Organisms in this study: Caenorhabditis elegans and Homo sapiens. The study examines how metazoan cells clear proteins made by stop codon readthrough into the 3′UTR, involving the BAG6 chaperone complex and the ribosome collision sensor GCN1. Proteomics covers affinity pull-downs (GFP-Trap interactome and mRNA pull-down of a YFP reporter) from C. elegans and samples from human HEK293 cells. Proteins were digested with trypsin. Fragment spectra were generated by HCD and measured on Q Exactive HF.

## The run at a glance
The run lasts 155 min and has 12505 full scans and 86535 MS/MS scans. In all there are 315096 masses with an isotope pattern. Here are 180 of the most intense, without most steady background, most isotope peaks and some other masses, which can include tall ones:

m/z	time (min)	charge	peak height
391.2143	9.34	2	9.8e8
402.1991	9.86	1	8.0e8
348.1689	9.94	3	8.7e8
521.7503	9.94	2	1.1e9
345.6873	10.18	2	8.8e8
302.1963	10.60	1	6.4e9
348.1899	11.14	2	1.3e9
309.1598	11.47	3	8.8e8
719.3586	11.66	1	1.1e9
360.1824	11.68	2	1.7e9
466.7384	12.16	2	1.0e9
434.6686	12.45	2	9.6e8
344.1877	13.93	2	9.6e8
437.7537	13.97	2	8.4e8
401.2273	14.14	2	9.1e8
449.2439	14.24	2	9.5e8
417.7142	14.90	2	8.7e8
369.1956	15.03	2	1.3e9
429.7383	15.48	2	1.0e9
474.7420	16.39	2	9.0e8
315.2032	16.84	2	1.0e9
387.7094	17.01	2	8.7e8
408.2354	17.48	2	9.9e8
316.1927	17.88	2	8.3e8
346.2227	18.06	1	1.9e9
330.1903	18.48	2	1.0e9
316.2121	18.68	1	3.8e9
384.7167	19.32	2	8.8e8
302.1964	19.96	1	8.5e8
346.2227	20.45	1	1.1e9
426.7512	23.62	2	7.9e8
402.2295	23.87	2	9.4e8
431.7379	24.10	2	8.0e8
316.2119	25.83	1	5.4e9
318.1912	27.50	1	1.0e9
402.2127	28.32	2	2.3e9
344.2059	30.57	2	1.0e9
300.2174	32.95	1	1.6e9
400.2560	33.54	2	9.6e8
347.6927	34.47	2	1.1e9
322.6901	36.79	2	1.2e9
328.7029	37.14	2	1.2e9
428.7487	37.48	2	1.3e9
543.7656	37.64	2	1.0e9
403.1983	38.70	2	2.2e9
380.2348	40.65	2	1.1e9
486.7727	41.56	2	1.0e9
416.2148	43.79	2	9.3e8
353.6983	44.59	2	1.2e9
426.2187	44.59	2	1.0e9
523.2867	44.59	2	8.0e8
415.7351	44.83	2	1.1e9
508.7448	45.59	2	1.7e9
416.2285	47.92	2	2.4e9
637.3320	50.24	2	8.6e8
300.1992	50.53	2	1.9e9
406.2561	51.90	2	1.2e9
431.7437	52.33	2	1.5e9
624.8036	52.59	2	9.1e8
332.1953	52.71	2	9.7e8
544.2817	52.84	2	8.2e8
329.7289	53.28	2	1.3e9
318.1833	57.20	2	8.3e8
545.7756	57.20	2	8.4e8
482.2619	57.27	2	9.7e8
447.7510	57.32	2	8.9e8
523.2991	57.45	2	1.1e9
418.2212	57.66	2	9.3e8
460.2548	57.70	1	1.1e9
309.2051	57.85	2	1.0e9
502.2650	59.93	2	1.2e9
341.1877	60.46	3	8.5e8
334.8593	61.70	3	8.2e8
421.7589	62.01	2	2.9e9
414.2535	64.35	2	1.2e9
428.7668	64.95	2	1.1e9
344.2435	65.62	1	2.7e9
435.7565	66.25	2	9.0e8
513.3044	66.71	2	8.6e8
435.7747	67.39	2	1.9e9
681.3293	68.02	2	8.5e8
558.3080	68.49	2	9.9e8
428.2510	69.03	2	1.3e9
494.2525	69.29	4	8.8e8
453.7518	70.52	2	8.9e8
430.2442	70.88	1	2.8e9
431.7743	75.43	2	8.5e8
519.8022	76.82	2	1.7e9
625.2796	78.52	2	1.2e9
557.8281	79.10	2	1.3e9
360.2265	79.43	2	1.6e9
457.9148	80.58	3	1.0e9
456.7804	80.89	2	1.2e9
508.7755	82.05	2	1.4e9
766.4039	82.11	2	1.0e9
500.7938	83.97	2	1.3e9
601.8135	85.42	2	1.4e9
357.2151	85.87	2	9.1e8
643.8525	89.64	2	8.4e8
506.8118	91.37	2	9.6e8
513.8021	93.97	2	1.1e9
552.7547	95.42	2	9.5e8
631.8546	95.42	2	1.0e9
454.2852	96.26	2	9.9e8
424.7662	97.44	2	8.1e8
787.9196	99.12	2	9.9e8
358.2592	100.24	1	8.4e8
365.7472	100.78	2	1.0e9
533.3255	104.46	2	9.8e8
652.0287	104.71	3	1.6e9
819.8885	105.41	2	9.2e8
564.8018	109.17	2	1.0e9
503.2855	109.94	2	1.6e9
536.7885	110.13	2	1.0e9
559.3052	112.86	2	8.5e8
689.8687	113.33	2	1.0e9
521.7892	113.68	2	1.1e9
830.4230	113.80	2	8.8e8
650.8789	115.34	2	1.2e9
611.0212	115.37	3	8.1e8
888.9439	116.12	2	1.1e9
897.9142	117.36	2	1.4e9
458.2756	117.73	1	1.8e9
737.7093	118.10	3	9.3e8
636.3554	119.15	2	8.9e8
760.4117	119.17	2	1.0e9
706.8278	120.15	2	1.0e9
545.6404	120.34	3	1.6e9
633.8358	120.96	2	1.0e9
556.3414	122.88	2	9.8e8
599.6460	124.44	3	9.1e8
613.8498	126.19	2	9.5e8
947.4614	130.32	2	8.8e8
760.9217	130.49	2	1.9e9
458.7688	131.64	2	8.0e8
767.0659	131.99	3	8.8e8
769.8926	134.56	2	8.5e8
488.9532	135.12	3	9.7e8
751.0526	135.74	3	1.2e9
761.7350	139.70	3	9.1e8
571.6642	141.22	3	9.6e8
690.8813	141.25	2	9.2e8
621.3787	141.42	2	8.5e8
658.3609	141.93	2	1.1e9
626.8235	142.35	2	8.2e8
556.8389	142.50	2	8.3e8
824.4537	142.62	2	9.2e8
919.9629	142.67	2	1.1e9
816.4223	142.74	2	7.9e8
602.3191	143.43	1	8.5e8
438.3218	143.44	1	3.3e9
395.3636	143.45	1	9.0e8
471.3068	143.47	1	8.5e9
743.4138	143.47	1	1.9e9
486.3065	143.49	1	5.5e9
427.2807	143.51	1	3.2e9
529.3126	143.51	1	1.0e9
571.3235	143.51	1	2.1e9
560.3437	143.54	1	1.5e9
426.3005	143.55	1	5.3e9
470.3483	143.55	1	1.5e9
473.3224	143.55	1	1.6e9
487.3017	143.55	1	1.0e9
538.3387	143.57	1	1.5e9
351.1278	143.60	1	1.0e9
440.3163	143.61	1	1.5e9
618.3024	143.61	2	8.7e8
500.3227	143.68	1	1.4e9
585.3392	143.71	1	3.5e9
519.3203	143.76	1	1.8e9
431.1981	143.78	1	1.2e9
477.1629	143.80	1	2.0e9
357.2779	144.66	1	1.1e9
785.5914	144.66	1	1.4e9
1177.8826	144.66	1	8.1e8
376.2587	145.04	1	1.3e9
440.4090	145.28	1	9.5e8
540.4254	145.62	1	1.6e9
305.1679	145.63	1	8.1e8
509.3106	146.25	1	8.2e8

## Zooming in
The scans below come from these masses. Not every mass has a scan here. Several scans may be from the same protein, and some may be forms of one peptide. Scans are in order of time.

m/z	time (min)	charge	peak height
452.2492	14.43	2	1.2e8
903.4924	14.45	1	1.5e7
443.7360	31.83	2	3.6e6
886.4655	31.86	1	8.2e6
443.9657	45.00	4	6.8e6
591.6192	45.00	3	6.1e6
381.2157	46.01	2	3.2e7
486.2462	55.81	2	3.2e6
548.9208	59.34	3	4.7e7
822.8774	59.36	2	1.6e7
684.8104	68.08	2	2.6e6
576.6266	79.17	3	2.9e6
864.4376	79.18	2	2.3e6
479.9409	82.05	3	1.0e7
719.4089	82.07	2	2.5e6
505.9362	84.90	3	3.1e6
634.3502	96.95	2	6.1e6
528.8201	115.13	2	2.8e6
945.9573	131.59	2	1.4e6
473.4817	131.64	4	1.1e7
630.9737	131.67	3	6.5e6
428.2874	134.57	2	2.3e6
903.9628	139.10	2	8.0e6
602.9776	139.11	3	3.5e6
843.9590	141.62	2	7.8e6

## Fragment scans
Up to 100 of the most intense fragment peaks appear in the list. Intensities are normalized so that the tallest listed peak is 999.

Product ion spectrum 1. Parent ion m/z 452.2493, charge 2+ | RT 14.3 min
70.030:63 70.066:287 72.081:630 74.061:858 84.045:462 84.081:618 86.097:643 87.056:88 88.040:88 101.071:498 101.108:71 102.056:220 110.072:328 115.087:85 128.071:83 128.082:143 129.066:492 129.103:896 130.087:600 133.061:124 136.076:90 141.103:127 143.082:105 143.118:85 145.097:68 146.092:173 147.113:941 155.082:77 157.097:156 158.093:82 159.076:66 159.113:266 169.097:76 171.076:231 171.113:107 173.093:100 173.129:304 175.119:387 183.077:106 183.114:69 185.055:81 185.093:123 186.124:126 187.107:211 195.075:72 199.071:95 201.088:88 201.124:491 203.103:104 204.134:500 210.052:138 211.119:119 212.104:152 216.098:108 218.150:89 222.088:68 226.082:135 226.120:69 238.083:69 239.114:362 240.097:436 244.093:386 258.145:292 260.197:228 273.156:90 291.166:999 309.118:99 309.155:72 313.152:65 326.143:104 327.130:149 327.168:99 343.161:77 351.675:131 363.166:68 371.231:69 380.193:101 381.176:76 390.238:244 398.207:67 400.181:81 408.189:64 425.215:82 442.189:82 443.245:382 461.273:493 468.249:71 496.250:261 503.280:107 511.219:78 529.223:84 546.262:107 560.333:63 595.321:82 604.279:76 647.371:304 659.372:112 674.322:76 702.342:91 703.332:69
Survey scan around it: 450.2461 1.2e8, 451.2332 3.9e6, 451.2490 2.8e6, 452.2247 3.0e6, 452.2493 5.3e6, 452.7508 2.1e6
Proposed sequence: QQSVAVSGK, 99%
Fragment ions: Imm-V 72.081; Imm-Q-NH3 84.045; Imm-K-NH3 84.081; a1 101.071; Imm-K 101.108; y1-H2O 129.103; y1-NH3 130.087; y1 147.113; y2-H2O 186.124; y2-NH3 187.107; y2 204.134; b2-H2O 239.114; b2-NH3 240.097; internal SVA 258.145; y3-H2O 273.156; y3 291.166; b3-H2O 326.143; b3-NH3 327.130; y4 390.238; b4-H2O 425.215; precursor-H2O++ 443.245; y5 461.273; b5-H2O 496.250; y6 560.333; b6-H2O 595.321; y7 647.371

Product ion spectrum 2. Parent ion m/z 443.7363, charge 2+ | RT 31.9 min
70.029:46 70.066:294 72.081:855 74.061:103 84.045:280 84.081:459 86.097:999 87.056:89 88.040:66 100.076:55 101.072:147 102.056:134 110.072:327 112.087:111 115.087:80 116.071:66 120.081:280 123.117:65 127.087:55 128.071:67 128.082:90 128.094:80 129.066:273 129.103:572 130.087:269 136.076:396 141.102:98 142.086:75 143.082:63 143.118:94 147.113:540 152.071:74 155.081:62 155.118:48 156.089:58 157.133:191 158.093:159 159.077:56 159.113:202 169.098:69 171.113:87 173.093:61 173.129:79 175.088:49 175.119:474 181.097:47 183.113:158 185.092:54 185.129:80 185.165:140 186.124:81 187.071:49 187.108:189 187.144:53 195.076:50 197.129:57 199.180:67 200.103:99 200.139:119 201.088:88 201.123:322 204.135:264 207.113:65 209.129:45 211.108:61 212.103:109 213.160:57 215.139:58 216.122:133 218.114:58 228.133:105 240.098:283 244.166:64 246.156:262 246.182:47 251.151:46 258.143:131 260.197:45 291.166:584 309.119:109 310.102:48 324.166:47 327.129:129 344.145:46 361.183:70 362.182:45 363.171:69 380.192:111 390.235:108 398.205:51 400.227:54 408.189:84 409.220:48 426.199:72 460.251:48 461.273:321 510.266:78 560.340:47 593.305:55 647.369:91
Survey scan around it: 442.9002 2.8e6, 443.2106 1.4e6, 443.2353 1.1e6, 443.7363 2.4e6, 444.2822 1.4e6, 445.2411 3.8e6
Compared with scan 1, this peptide measures about 17.03 Da lighter. The peaks in common include scan 1's y1, y2, y3, y4, y5, y6 and y7.
Proposed sequence: [-17.0265]-QQSVAVSGK, 99%
Fragment ions: Imm-V 72.081; a1 84.045; Imm-K-NH3 84.081; Imm-Q 101.072; y1-H2O 129.103; y1-NH3 130.087; y1 147.113; y2-H2O 186.124; y2-NH3 187.108; y2 204.135; a2 212.103; b2 240.098; internal SVA 258.143; y3 291.166; b3-H2O 309.119; b3-NH3 310.102; b3 327.129; y4 390.235; a4 398.205; b4-H2O 408.189; b4 426.199; y5 461.273; y6 560.340; y7 647.369

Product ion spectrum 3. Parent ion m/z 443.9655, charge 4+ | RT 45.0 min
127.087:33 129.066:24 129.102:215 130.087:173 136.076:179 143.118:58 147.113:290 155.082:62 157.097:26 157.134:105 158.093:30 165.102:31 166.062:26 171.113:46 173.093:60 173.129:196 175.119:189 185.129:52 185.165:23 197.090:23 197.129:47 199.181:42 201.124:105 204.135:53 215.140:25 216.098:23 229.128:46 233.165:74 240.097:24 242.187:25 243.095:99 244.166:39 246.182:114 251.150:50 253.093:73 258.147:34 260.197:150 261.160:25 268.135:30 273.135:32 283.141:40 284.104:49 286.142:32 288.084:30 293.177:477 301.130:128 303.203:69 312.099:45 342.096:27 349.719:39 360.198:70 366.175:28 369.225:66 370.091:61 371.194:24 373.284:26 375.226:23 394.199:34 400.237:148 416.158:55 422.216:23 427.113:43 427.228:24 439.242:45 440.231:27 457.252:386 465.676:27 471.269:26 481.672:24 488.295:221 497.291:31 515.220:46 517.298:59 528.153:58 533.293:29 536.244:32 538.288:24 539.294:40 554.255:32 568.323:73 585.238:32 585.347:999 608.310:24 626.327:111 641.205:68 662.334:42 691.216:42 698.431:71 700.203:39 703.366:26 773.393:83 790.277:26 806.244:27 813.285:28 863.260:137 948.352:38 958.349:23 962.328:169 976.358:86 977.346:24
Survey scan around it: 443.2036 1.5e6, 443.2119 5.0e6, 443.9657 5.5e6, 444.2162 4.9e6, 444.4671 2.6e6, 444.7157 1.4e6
Proposed sequence: VYHDC[+57.0215]DDGIIPGQRK, 99%
Fragment ions: y1-H2O 129.102; y1-NH3 130.087; Imm-Y 136.076; y1 147.113; internal PGQ 283.141; internal DGI 286.142; internal DDG 288.084; y5++ 293.177; y6++ 349.719; internal YHD 416.158; internal PGQR 439.242; y4-NH3 471.269; b8++ 481.672; y4 488.295; b4 515.220; internal HDC[+57.0215]D 528.153; y5-NH3 568.323; y5 585.347; y6 698.431; b6 790.277; b8 962.328

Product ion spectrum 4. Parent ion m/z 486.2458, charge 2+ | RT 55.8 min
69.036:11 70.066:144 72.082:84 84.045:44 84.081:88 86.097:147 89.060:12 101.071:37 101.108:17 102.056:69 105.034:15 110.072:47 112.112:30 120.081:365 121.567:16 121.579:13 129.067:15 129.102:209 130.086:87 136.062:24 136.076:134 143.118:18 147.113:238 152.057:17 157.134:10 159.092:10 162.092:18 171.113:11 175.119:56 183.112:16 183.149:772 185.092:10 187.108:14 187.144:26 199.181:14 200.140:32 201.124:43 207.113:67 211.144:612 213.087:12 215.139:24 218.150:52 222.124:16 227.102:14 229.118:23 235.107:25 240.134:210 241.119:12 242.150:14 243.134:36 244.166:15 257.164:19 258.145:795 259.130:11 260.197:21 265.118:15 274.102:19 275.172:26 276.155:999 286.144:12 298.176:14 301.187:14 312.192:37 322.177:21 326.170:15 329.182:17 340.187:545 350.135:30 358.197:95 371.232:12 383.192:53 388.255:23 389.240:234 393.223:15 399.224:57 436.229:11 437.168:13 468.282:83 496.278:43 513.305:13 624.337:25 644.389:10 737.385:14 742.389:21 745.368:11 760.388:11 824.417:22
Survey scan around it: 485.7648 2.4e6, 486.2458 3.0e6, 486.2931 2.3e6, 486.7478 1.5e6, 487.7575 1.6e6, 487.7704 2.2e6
Proposed sequence: FSDAYLQK, 99%
Fragment ions: Imm-Q-NH3 84.045; Imm-K-NH3 84.081; Imm-L/I 86.097; Imm-Q 101.071; Imm-K 101.108; Imm-F 120.081; y1-H2O 129.102; y1-NH3 130.086; Imm-Y 136.076; y1 147.113; a2 207.113; b2 235.107; y2-NH3 258.145; internal SDA 274.102; y2 275.172; b3 350.135; y3-NH3 371.232; y3 388.255; internal SDAY 437.168; y6 737.385; y7 824.417

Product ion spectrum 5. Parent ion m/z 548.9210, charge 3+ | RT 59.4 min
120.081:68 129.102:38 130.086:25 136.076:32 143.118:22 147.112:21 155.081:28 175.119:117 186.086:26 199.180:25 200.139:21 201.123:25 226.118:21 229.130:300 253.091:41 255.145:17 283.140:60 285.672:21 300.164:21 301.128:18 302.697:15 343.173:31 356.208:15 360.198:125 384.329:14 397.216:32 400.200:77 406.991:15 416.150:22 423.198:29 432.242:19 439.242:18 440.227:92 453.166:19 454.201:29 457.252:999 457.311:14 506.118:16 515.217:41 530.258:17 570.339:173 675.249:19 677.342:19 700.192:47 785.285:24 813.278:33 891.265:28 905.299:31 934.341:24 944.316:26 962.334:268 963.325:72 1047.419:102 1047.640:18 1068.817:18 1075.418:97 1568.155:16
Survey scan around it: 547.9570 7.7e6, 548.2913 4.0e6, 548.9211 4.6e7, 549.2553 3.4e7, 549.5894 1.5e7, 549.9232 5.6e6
Against scan 3, the neutral mass is about 128.09 Da lighter. The peaks in common include that scan's b4 and b8. Shifted by that mass, divided by the ion's charge: scan 3's y4 to 360.198 (y3 here), y5 to 457.252 (y4 here), y5++ to 229.130 (y4++ here), y6 to 570.339 (y5 here), y6++ to 285.672 (y5++ here).
Proposed sequence: VYHDC[+57.0215]DDGIIPGQR, 99%
Fragment ions: Imm-Y 136.076; internal PG 155.081; y1 175.119; internal GQ 186.086; y4++ 229.130; internal HD 253.091; internal PGQ 283.140; y5++ 285.672; internal YH 301.128; y3-NH3 343.173; y3 360.198; b3 400.200; y4-H2O 439.242; y4-NH3 440.227; b7++ 453.166; y4 457.252; internal DC[+57.0215]DD 506.118; b4 515.217; y5 570.339; b5 675.249; b7 905.299; a8 934.341; b8-H2O 944.316; b8 962.334; a9 1047.419; b9 1075.418

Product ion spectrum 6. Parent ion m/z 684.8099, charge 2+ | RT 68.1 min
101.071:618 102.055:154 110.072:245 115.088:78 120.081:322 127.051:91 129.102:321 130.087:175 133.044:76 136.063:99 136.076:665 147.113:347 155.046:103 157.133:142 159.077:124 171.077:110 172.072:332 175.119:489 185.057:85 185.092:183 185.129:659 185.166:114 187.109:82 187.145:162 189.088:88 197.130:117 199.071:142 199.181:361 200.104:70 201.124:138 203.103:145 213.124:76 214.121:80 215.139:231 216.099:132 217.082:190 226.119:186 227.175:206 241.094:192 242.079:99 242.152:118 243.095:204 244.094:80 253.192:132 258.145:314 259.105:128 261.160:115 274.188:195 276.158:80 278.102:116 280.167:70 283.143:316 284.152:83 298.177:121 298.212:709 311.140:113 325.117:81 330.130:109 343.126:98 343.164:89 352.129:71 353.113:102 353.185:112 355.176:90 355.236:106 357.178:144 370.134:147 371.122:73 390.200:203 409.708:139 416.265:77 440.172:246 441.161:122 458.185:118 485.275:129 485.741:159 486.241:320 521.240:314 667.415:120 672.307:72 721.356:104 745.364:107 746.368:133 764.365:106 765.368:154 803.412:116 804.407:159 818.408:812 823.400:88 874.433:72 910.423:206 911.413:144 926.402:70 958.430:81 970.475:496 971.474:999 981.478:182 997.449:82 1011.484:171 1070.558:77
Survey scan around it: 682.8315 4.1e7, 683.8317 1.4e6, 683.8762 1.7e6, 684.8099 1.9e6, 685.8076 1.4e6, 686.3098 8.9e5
Proposed sequence: GNSEYPSIMNEK, 99%
Fragment ions: Imm-E 102.055; y1-H2O 129.102; y1-NH3 130.087; Imm-Y 136.076; y1 147.113; b2-NH3 155.046; b2 172.072; b3-H2O 241.094; b3-NH3 242.079; y2-H2O 258.145; b3 259.105; y2 276.158; internal PSI-H2O 280.167; internal PSI 298.177; b4-H2O 370.134; b4-NH3 371.122; y3 390.200; y7++ 409.708; y4 521.240; internal PSIMNE 672.307; y6 721.356; y7 818.408; y8 981.478

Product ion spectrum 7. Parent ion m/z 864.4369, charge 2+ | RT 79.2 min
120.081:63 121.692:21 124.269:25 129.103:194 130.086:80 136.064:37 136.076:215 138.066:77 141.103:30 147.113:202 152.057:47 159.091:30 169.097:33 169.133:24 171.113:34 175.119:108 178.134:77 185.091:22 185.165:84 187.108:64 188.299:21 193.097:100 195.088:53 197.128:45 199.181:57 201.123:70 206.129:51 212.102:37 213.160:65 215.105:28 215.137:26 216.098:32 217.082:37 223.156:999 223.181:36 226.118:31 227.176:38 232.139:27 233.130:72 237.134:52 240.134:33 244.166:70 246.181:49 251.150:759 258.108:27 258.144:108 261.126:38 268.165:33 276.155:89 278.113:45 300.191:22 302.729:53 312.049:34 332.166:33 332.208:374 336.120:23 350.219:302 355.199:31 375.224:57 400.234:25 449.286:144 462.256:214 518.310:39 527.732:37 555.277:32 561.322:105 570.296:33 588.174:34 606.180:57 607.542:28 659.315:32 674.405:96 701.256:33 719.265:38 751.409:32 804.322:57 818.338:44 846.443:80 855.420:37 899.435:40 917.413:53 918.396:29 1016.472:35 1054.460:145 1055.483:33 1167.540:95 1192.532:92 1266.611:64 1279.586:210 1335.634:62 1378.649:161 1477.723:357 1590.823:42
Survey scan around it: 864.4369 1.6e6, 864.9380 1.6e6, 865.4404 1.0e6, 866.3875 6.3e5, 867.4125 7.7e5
Proposed sequence: HIVVSGC[+57.0215]EGDIVSVEK, 99%
Fragment ions: y1-H2O 129.103; y1-NH3 130.086; y1 147.113; internal VS-H2O 169.097; internal IV-CO 185.165; internal VS 187.108; internal IV 213.160; a2 223.156; b2 251.150; y2-H2O 258.144; y2 276.155; internal IVS 300.191; b3-H2O 332.208; b3 350.219; y3 375.224; b4 449.286; y4 462.256; b5-H2O 518.310; b10++ 527.732; y5 561.322; y6 674.405; y8 846.443; precursor-H2O++ 855.420; b10 1054.460; b11 1167.540; y11 1192.532; b12 1266.611; y12 1279.586; b13-H2O 1335.634; y13 1378.649; y14 1477.723; y15 1590.823

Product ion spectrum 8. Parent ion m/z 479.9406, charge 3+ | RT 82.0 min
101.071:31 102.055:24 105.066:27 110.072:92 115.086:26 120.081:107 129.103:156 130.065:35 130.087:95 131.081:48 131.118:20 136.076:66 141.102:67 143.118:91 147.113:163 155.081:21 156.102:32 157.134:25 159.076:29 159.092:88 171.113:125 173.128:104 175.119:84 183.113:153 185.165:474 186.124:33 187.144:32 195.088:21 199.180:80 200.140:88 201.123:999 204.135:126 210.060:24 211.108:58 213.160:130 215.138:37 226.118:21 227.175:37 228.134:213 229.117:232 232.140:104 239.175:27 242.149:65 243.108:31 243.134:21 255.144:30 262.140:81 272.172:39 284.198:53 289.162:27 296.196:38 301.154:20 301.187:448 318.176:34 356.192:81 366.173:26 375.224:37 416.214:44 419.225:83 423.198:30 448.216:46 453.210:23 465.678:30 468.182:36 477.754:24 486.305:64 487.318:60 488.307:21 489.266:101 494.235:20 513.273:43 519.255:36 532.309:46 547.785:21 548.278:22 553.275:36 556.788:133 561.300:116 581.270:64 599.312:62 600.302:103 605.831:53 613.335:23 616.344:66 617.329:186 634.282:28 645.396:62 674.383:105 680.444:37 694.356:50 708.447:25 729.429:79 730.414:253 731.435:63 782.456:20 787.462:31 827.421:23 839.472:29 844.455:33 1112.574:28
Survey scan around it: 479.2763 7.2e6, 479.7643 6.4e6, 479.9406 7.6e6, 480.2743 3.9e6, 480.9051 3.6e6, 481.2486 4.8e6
Proposed sequence: IVISADGHLITNGK, 99%
Fragment ions: Imm-H 110.072; y1-H2O 129.103; y1-NH3 130.087; y1 147.113; a2 185.165; y2-H2O 186.124; y2 204.135; b2 213.160; y3-NH3 301.154; y3 318.176; y4 419.225; internal DGHL 423.198; y9++ 477.754; y10++ 513.273; y5 532.309; y11-H2O++ 547.785; y11-NH3++ 548.278; y11++ 556.788; y12++ 613.335; y6 645.396; y7 782.456; y8 839.472; y11 1112.574

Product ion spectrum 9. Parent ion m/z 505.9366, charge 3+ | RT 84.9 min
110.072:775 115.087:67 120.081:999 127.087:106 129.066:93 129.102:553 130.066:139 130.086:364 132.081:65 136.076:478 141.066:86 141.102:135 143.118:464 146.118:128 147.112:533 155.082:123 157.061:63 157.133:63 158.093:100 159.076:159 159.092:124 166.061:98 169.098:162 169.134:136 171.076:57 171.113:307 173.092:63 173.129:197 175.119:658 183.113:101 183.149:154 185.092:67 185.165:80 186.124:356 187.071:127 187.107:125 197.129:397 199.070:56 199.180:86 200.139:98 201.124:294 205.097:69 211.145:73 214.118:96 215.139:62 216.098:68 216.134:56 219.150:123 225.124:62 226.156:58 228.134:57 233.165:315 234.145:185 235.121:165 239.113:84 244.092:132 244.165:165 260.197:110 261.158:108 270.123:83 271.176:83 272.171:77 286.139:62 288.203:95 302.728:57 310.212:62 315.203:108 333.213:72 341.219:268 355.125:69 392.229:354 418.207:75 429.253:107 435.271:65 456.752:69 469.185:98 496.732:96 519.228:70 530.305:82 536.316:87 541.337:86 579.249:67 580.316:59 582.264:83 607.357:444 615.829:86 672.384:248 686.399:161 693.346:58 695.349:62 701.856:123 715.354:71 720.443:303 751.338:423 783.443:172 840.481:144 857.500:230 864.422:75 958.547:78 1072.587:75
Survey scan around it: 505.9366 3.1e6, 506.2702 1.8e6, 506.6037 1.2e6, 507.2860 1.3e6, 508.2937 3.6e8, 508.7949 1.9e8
Proposed sequence: IGDASNTHIATFIR, 99%
Fragment ions: Imm-H 110.072; Imm-F 120.081; a2 143.118; y1-NH3 158.093; b2 171.113; y1 175.119; internal GDA 244.092; y2-NH3 271.176; b3 286.139; y2 288.203; y7++ 429.253; y3 435.271; y4 536.316; y10++ 580.316; y5 607.357; y11++ 615.829; y13-NH3++ 693.346; y13++ 701.856; y6 720.443; y7-NH3 840.481; y7 857.500; y8 958.547; y9 1072.587

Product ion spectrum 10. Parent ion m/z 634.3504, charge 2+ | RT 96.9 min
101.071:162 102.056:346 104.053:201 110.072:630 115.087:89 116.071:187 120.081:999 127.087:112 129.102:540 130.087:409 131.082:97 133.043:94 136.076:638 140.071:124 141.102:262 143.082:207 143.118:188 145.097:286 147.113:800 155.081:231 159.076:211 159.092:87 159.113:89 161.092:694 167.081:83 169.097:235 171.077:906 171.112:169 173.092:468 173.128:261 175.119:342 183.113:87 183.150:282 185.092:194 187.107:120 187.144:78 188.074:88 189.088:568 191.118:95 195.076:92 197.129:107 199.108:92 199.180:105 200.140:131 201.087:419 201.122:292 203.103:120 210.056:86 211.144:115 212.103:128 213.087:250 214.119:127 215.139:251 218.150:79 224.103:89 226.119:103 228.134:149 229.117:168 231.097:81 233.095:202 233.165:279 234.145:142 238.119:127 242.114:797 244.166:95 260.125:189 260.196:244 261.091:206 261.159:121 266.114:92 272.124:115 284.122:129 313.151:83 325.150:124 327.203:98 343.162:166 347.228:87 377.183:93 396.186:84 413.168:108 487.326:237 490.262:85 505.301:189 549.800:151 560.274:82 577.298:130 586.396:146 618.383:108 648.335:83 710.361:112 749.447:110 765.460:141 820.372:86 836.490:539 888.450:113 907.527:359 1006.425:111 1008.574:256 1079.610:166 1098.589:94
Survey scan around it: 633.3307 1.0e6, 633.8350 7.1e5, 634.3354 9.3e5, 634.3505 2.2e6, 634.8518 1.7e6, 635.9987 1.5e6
Proposed sequence: TSATASYVNLIK, 99%
Fragment ions: y1-H2O 129.102; y1-NH3 130.087; Imm-Y 136.076; y1 147.113; a2 161.092; b2-H2O 171.077; b2 189.088; b3-H2O 242.114; b3 260.125; y2 260.196; internal VNL 327.203; b4-H2O 343.162; internal YVN 377.183; y4 487.326; y5 586.396; y7 836.490; y8 907.527; y9 1008.574; y10 1079.610

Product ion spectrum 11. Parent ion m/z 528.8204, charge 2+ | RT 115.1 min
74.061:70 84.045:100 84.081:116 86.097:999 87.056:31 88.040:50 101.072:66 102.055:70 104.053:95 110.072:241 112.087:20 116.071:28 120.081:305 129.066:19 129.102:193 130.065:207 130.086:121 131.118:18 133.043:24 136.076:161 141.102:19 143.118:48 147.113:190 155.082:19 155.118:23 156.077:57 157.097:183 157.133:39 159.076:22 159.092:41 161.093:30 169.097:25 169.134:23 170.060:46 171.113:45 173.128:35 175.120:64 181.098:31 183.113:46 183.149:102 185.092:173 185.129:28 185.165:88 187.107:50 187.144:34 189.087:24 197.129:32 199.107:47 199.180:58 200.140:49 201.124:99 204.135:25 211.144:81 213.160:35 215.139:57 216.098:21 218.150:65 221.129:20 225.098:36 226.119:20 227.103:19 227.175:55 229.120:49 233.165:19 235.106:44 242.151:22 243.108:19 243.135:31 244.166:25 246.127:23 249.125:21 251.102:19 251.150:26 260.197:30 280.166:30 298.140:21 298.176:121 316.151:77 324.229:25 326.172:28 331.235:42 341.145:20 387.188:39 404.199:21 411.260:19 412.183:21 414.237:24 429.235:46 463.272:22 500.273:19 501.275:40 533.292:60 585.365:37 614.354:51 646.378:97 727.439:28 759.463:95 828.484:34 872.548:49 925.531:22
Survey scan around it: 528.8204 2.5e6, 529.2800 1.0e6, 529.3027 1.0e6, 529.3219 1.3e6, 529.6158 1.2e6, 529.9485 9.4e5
Proposed sequence: SPLLISDLAK, 99%
Fragment ions: Imm-K-NH3 84.081; Imm-L/I 86.097; Imm-D 88.040; y1-H2O 129.102; y1-NH3 130.086; y1 147.113; a2 157.097; b2 185.092; y2-H2O 200.140; y2-NH3 201.124; y2 218.150; b3-H2O 280.166; internal ISD-H2O 298.140; b3 298.176; internal ISD 316.151; internal PLL 324.229; y3 331.235; internal SDLA 387.188; b4 411.260; y4-NH3 429.235; y5 533.292; y6 646.378; y7 759.463; y8 872.548

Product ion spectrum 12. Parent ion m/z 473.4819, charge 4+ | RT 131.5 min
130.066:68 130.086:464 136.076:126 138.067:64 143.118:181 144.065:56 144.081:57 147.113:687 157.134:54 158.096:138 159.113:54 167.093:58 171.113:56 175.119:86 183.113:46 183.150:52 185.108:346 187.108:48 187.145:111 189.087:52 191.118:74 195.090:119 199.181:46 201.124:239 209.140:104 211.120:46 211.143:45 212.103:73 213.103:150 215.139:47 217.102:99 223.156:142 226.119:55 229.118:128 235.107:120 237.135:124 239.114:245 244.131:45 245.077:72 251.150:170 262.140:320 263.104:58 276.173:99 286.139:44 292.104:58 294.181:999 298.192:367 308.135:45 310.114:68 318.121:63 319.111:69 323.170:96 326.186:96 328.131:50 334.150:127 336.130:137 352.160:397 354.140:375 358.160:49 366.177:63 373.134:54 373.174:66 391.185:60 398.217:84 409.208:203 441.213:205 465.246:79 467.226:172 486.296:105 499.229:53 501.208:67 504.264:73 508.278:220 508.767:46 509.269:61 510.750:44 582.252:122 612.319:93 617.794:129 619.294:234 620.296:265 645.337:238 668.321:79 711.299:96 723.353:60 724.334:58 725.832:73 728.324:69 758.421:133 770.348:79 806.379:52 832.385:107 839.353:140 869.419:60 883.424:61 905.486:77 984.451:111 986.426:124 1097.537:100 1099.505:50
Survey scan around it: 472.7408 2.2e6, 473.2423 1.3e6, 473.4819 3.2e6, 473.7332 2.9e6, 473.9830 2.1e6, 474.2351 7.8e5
Proposed sequence: FDTHIDEQFLHVDFK, 99%
Fragment ions: y1-NH3 130.086; y1 147.113; a2 235.107; b2 263.104; y2-H2O 276.173; y2 294.181; y5++ 323.170; internal DTH-H2O 336.130; internal HVD 352.160; internal DTH 354.140; internal IDE 358.160; internal HID 366.177; internal DEQ 373.134; internal FLH 398.217; y3 409.208; internal LHVD 465.246; internal DTHI 467.226; internal HVDF 499.229; b4 501.208; y4 508.278; y8-NH3++ 508.767; y5 645.337; y6 758.421; y7 905.486; b8 986.426

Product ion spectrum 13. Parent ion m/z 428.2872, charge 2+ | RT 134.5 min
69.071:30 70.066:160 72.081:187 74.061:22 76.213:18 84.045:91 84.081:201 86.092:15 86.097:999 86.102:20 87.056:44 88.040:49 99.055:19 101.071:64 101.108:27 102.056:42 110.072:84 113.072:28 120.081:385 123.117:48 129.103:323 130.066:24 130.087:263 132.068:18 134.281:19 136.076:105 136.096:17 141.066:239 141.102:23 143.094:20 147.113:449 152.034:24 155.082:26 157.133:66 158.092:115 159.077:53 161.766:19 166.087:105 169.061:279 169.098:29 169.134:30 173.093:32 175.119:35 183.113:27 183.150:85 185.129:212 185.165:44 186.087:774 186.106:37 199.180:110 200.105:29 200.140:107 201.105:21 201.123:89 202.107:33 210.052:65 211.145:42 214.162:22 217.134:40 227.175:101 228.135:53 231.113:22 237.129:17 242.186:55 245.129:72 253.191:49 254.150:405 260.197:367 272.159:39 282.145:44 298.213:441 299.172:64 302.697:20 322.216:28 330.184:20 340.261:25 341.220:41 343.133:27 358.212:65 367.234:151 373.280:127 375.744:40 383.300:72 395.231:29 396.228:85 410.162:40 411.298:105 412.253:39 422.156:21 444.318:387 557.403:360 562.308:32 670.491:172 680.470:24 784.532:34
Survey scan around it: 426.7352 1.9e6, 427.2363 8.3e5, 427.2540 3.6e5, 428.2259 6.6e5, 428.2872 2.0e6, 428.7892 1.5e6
Proposed sequence: ANILALLK, 99%
Fragment ions: Imm-K-NH3 84.081; Imm-L/I 86.097; Imm-N 87.056; Imm-K 101.108; y1-H2O 129.103; y1-NH3 130.087; y1 147.113; internal LA-CO 157.133; a2 158.092; b2-NH3 169.061; internal LA 185.129; b2 186.087; internal IL-CO 199.180; internal NI-CO 200.140; internal IL 227.175; internal NI 228.135; y2-H2O 242.186; y2 260.197; b3-NH3 282.145; internal ILA 298.213; b3 299.172; internal NIL 341.220; y3 373.280; b4-NH3 395.231; internal ILAL 411.298; b4 412.253; y4 444.318; y5 557.403; y6 670.491; y7 784.532

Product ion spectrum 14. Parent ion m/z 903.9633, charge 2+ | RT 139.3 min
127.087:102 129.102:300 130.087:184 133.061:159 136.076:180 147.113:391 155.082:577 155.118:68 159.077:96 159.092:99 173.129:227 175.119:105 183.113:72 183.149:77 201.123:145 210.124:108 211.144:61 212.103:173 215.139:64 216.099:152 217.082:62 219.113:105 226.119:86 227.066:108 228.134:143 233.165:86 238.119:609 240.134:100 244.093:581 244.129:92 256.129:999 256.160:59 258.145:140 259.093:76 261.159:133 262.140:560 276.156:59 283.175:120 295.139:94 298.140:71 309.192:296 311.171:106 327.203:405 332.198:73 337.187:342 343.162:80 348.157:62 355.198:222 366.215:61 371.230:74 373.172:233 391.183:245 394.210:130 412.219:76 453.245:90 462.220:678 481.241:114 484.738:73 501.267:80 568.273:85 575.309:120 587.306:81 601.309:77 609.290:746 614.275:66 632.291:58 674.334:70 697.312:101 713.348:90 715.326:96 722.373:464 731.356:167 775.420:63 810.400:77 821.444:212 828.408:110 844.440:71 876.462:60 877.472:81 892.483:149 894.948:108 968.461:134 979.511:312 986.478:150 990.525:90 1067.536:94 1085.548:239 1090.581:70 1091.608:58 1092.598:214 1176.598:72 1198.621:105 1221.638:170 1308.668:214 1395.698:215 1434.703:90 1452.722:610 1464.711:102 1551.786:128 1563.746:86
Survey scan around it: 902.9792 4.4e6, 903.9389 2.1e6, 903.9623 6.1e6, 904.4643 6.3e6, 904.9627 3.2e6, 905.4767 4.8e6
Proposed sequence: PGTVGSSELSAVIFAEDK, 99%
Fragment ions: a2 127.087; y1-H2O 129.102; y1-NH3 130.087; y1 147.113; b2 155.082; internal GT 159.077; internal TV-CO 173.129; internal TV-H2O 183.113; internal TV 201.123; internal SE 217.082; internal FA 219.113; a3 228.134; internal IF-CO 233.165; b3-H2O 238.119; internal GTV-H2O 240.134; y2-H2O 244.129; b3 256.129; internal GTV 258.145; internal IF 261.159; y2 262.140; a4 327.203; internal IFA 332.198; b4-H2O 337.187; internal FAE 348.157; b4 355.198; internal LSAV 371.230; y3-H2O 373.172; y3 391.183; b5-H2O 394.210; b5 412.219; y4 462.220; b6-H2O 481.241; b7-H2O 568.273; y5 609.290; b8-H2O 697.312; b8 715.326; y6 722.373; b9-H2O 810.400; y7 821.444; b9 828.408; y8 892.483; precursor-H2O++ 894.948; b11-H2O 968.461; y9 979.511; b11 986.478; b12-H2O 1067.536; b12 1085.548; y10 1092.598; b13 1198.621; y11 1221.638; y12 1308.668; y13 1395.698; y14-H2O 1434.703; y14 1452.722; y15 1551.786

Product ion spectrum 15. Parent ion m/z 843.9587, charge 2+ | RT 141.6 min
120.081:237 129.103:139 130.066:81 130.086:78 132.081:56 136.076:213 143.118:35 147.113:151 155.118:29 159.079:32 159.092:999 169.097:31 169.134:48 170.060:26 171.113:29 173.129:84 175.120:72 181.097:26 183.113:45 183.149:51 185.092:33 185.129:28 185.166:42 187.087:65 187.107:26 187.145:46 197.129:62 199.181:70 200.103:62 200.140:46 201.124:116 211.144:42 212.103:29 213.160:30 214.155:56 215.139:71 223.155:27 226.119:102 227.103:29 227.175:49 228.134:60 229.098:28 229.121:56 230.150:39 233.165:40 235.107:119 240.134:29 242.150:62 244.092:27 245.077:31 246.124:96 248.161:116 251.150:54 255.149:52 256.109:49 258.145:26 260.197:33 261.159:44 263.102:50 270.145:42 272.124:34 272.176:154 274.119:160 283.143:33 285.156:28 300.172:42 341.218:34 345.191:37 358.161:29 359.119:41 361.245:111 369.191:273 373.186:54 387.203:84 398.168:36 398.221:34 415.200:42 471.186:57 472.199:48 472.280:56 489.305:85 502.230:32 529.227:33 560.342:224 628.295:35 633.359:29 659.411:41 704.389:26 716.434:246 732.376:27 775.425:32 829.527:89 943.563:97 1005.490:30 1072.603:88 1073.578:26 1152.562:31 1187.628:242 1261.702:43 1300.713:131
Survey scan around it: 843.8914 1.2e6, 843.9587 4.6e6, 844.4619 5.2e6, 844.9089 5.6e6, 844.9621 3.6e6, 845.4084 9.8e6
Proposed sequence: ISWLDENLGVAQLTK, 99%
Fragment ions: y1-H2O 129.103; y1-NH3 130.086; internal LG-CO 143.118; y1 147.113; Imm-W 159.092; internal LG 171.113; a2 173.129; b2-H2O 183.113; internal LT-CO 187.145; internal LT-H2O 197.129; internal AQ 200.103; internal NL-CO 200.140; b2 201.124; internal QL-CO 214.155; internal LT 215.139; internal NL 228.134; internal LD 229.121; y2-H2O 230.150; internal QL 242.150; internal EN 244.092; internal DE 245.077; internal SW-CO 246.124; y2 248.161; internal SW-H2O 256.109; internal WL-CO 272.176; internal SW 274.119; internal NLG 285.156; internal WL 300.172; internal LGVA 341.218; internal LDE 358.161; internal DEN 359.119; y3 361.245; b3-H2O 369.191; b3 387.203; internal WLD 415.200; y9++ 472.280; y4 489.305; internal SWLD 502.230; y5 560.342; y6 659.411; y7 716.434; y9 943.563; y10 1072.603; y11 1187.628; y12 1300.713

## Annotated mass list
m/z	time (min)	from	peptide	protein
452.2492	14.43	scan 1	QQSVAVSGK	ttr-51
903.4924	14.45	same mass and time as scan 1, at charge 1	QQSVAVSGK	ttr-51
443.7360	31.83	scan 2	[-17.0265]-QQSVAVSGK	ttr-51
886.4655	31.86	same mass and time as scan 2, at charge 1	[-17.0265]-QQSVAVSGK	ttr-51
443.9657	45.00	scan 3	VYHDC[+57.0215]DDGIIPGQRK	ttr-51
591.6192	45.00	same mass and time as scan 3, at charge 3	VYHDC[+57.0215]DDGIIPGQRK	ttr-51
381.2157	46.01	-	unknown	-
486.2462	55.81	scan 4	FSDAYLQK	npp-12
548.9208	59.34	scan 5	VYHDC[+57.0215]DDGIIPGQR	ttr-51
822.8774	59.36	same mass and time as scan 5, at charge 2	VYHDC[+57.0215]DDGIIPGQR	ttr-51
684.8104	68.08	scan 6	GNSEYPSIMNEK	mlcd-1
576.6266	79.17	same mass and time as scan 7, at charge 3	HIVVSGC[+57.0215]EGDIVSVEK	npp-12
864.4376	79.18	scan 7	HIVVSGC[+57.0215]EGDIVSVEK	npp-12
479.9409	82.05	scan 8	IVISADGHLITNGK	npp-12
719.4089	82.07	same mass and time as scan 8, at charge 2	IVISADGHLITNGK	npp-12
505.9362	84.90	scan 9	IGDASNTHIATFIR	npp-12
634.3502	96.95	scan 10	TSATASYVNLIK	mlcd-1
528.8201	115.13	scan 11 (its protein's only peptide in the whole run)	SPLLISDLAK	sptl-2 (rests on one peptide)
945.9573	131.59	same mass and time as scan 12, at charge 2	FDTHIDEQFLHVDFK	npp-12
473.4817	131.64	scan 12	FDTHIDEQFLHVDFK	npp-12
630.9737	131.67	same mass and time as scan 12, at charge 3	FDTHIDEQFLHVDFK	npp-12
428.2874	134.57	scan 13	ANILALLK	mlcd-1
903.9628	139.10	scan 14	PGTVGSSELSAVIFAEDK	npp-12
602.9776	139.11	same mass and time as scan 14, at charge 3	PGTVGSSELSAVIFAEDK	npp-12
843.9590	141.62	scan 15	ISWLDENLGVAQLTK	npp-12

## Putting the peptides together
- Scans 1, 2, 3 and 5: 3 peptides of Transthyretin-like family protein (ttr-51, O62289). These scans cover residues 20-28 and 85-99 of its 138 residues.
- Scans 4, 7, 8, 9, 12, 14 and 15: 7 peptides of BIG2 domain-containing protein (npp-12, P91495). These scans cover residues 84-101, 217-224, 374-388, 1245-1258, 1371-1384, 1433-1447 and 1648-1663 of its 1847 residues.
- Scans 6, 10 and 13: 3 peptides of Malonyl-CoA decarboxylase, mitochondrial (mlcd-1, Q20048). These scans cover residues 89-100, 117-124 and 302-313 of its 442 residues.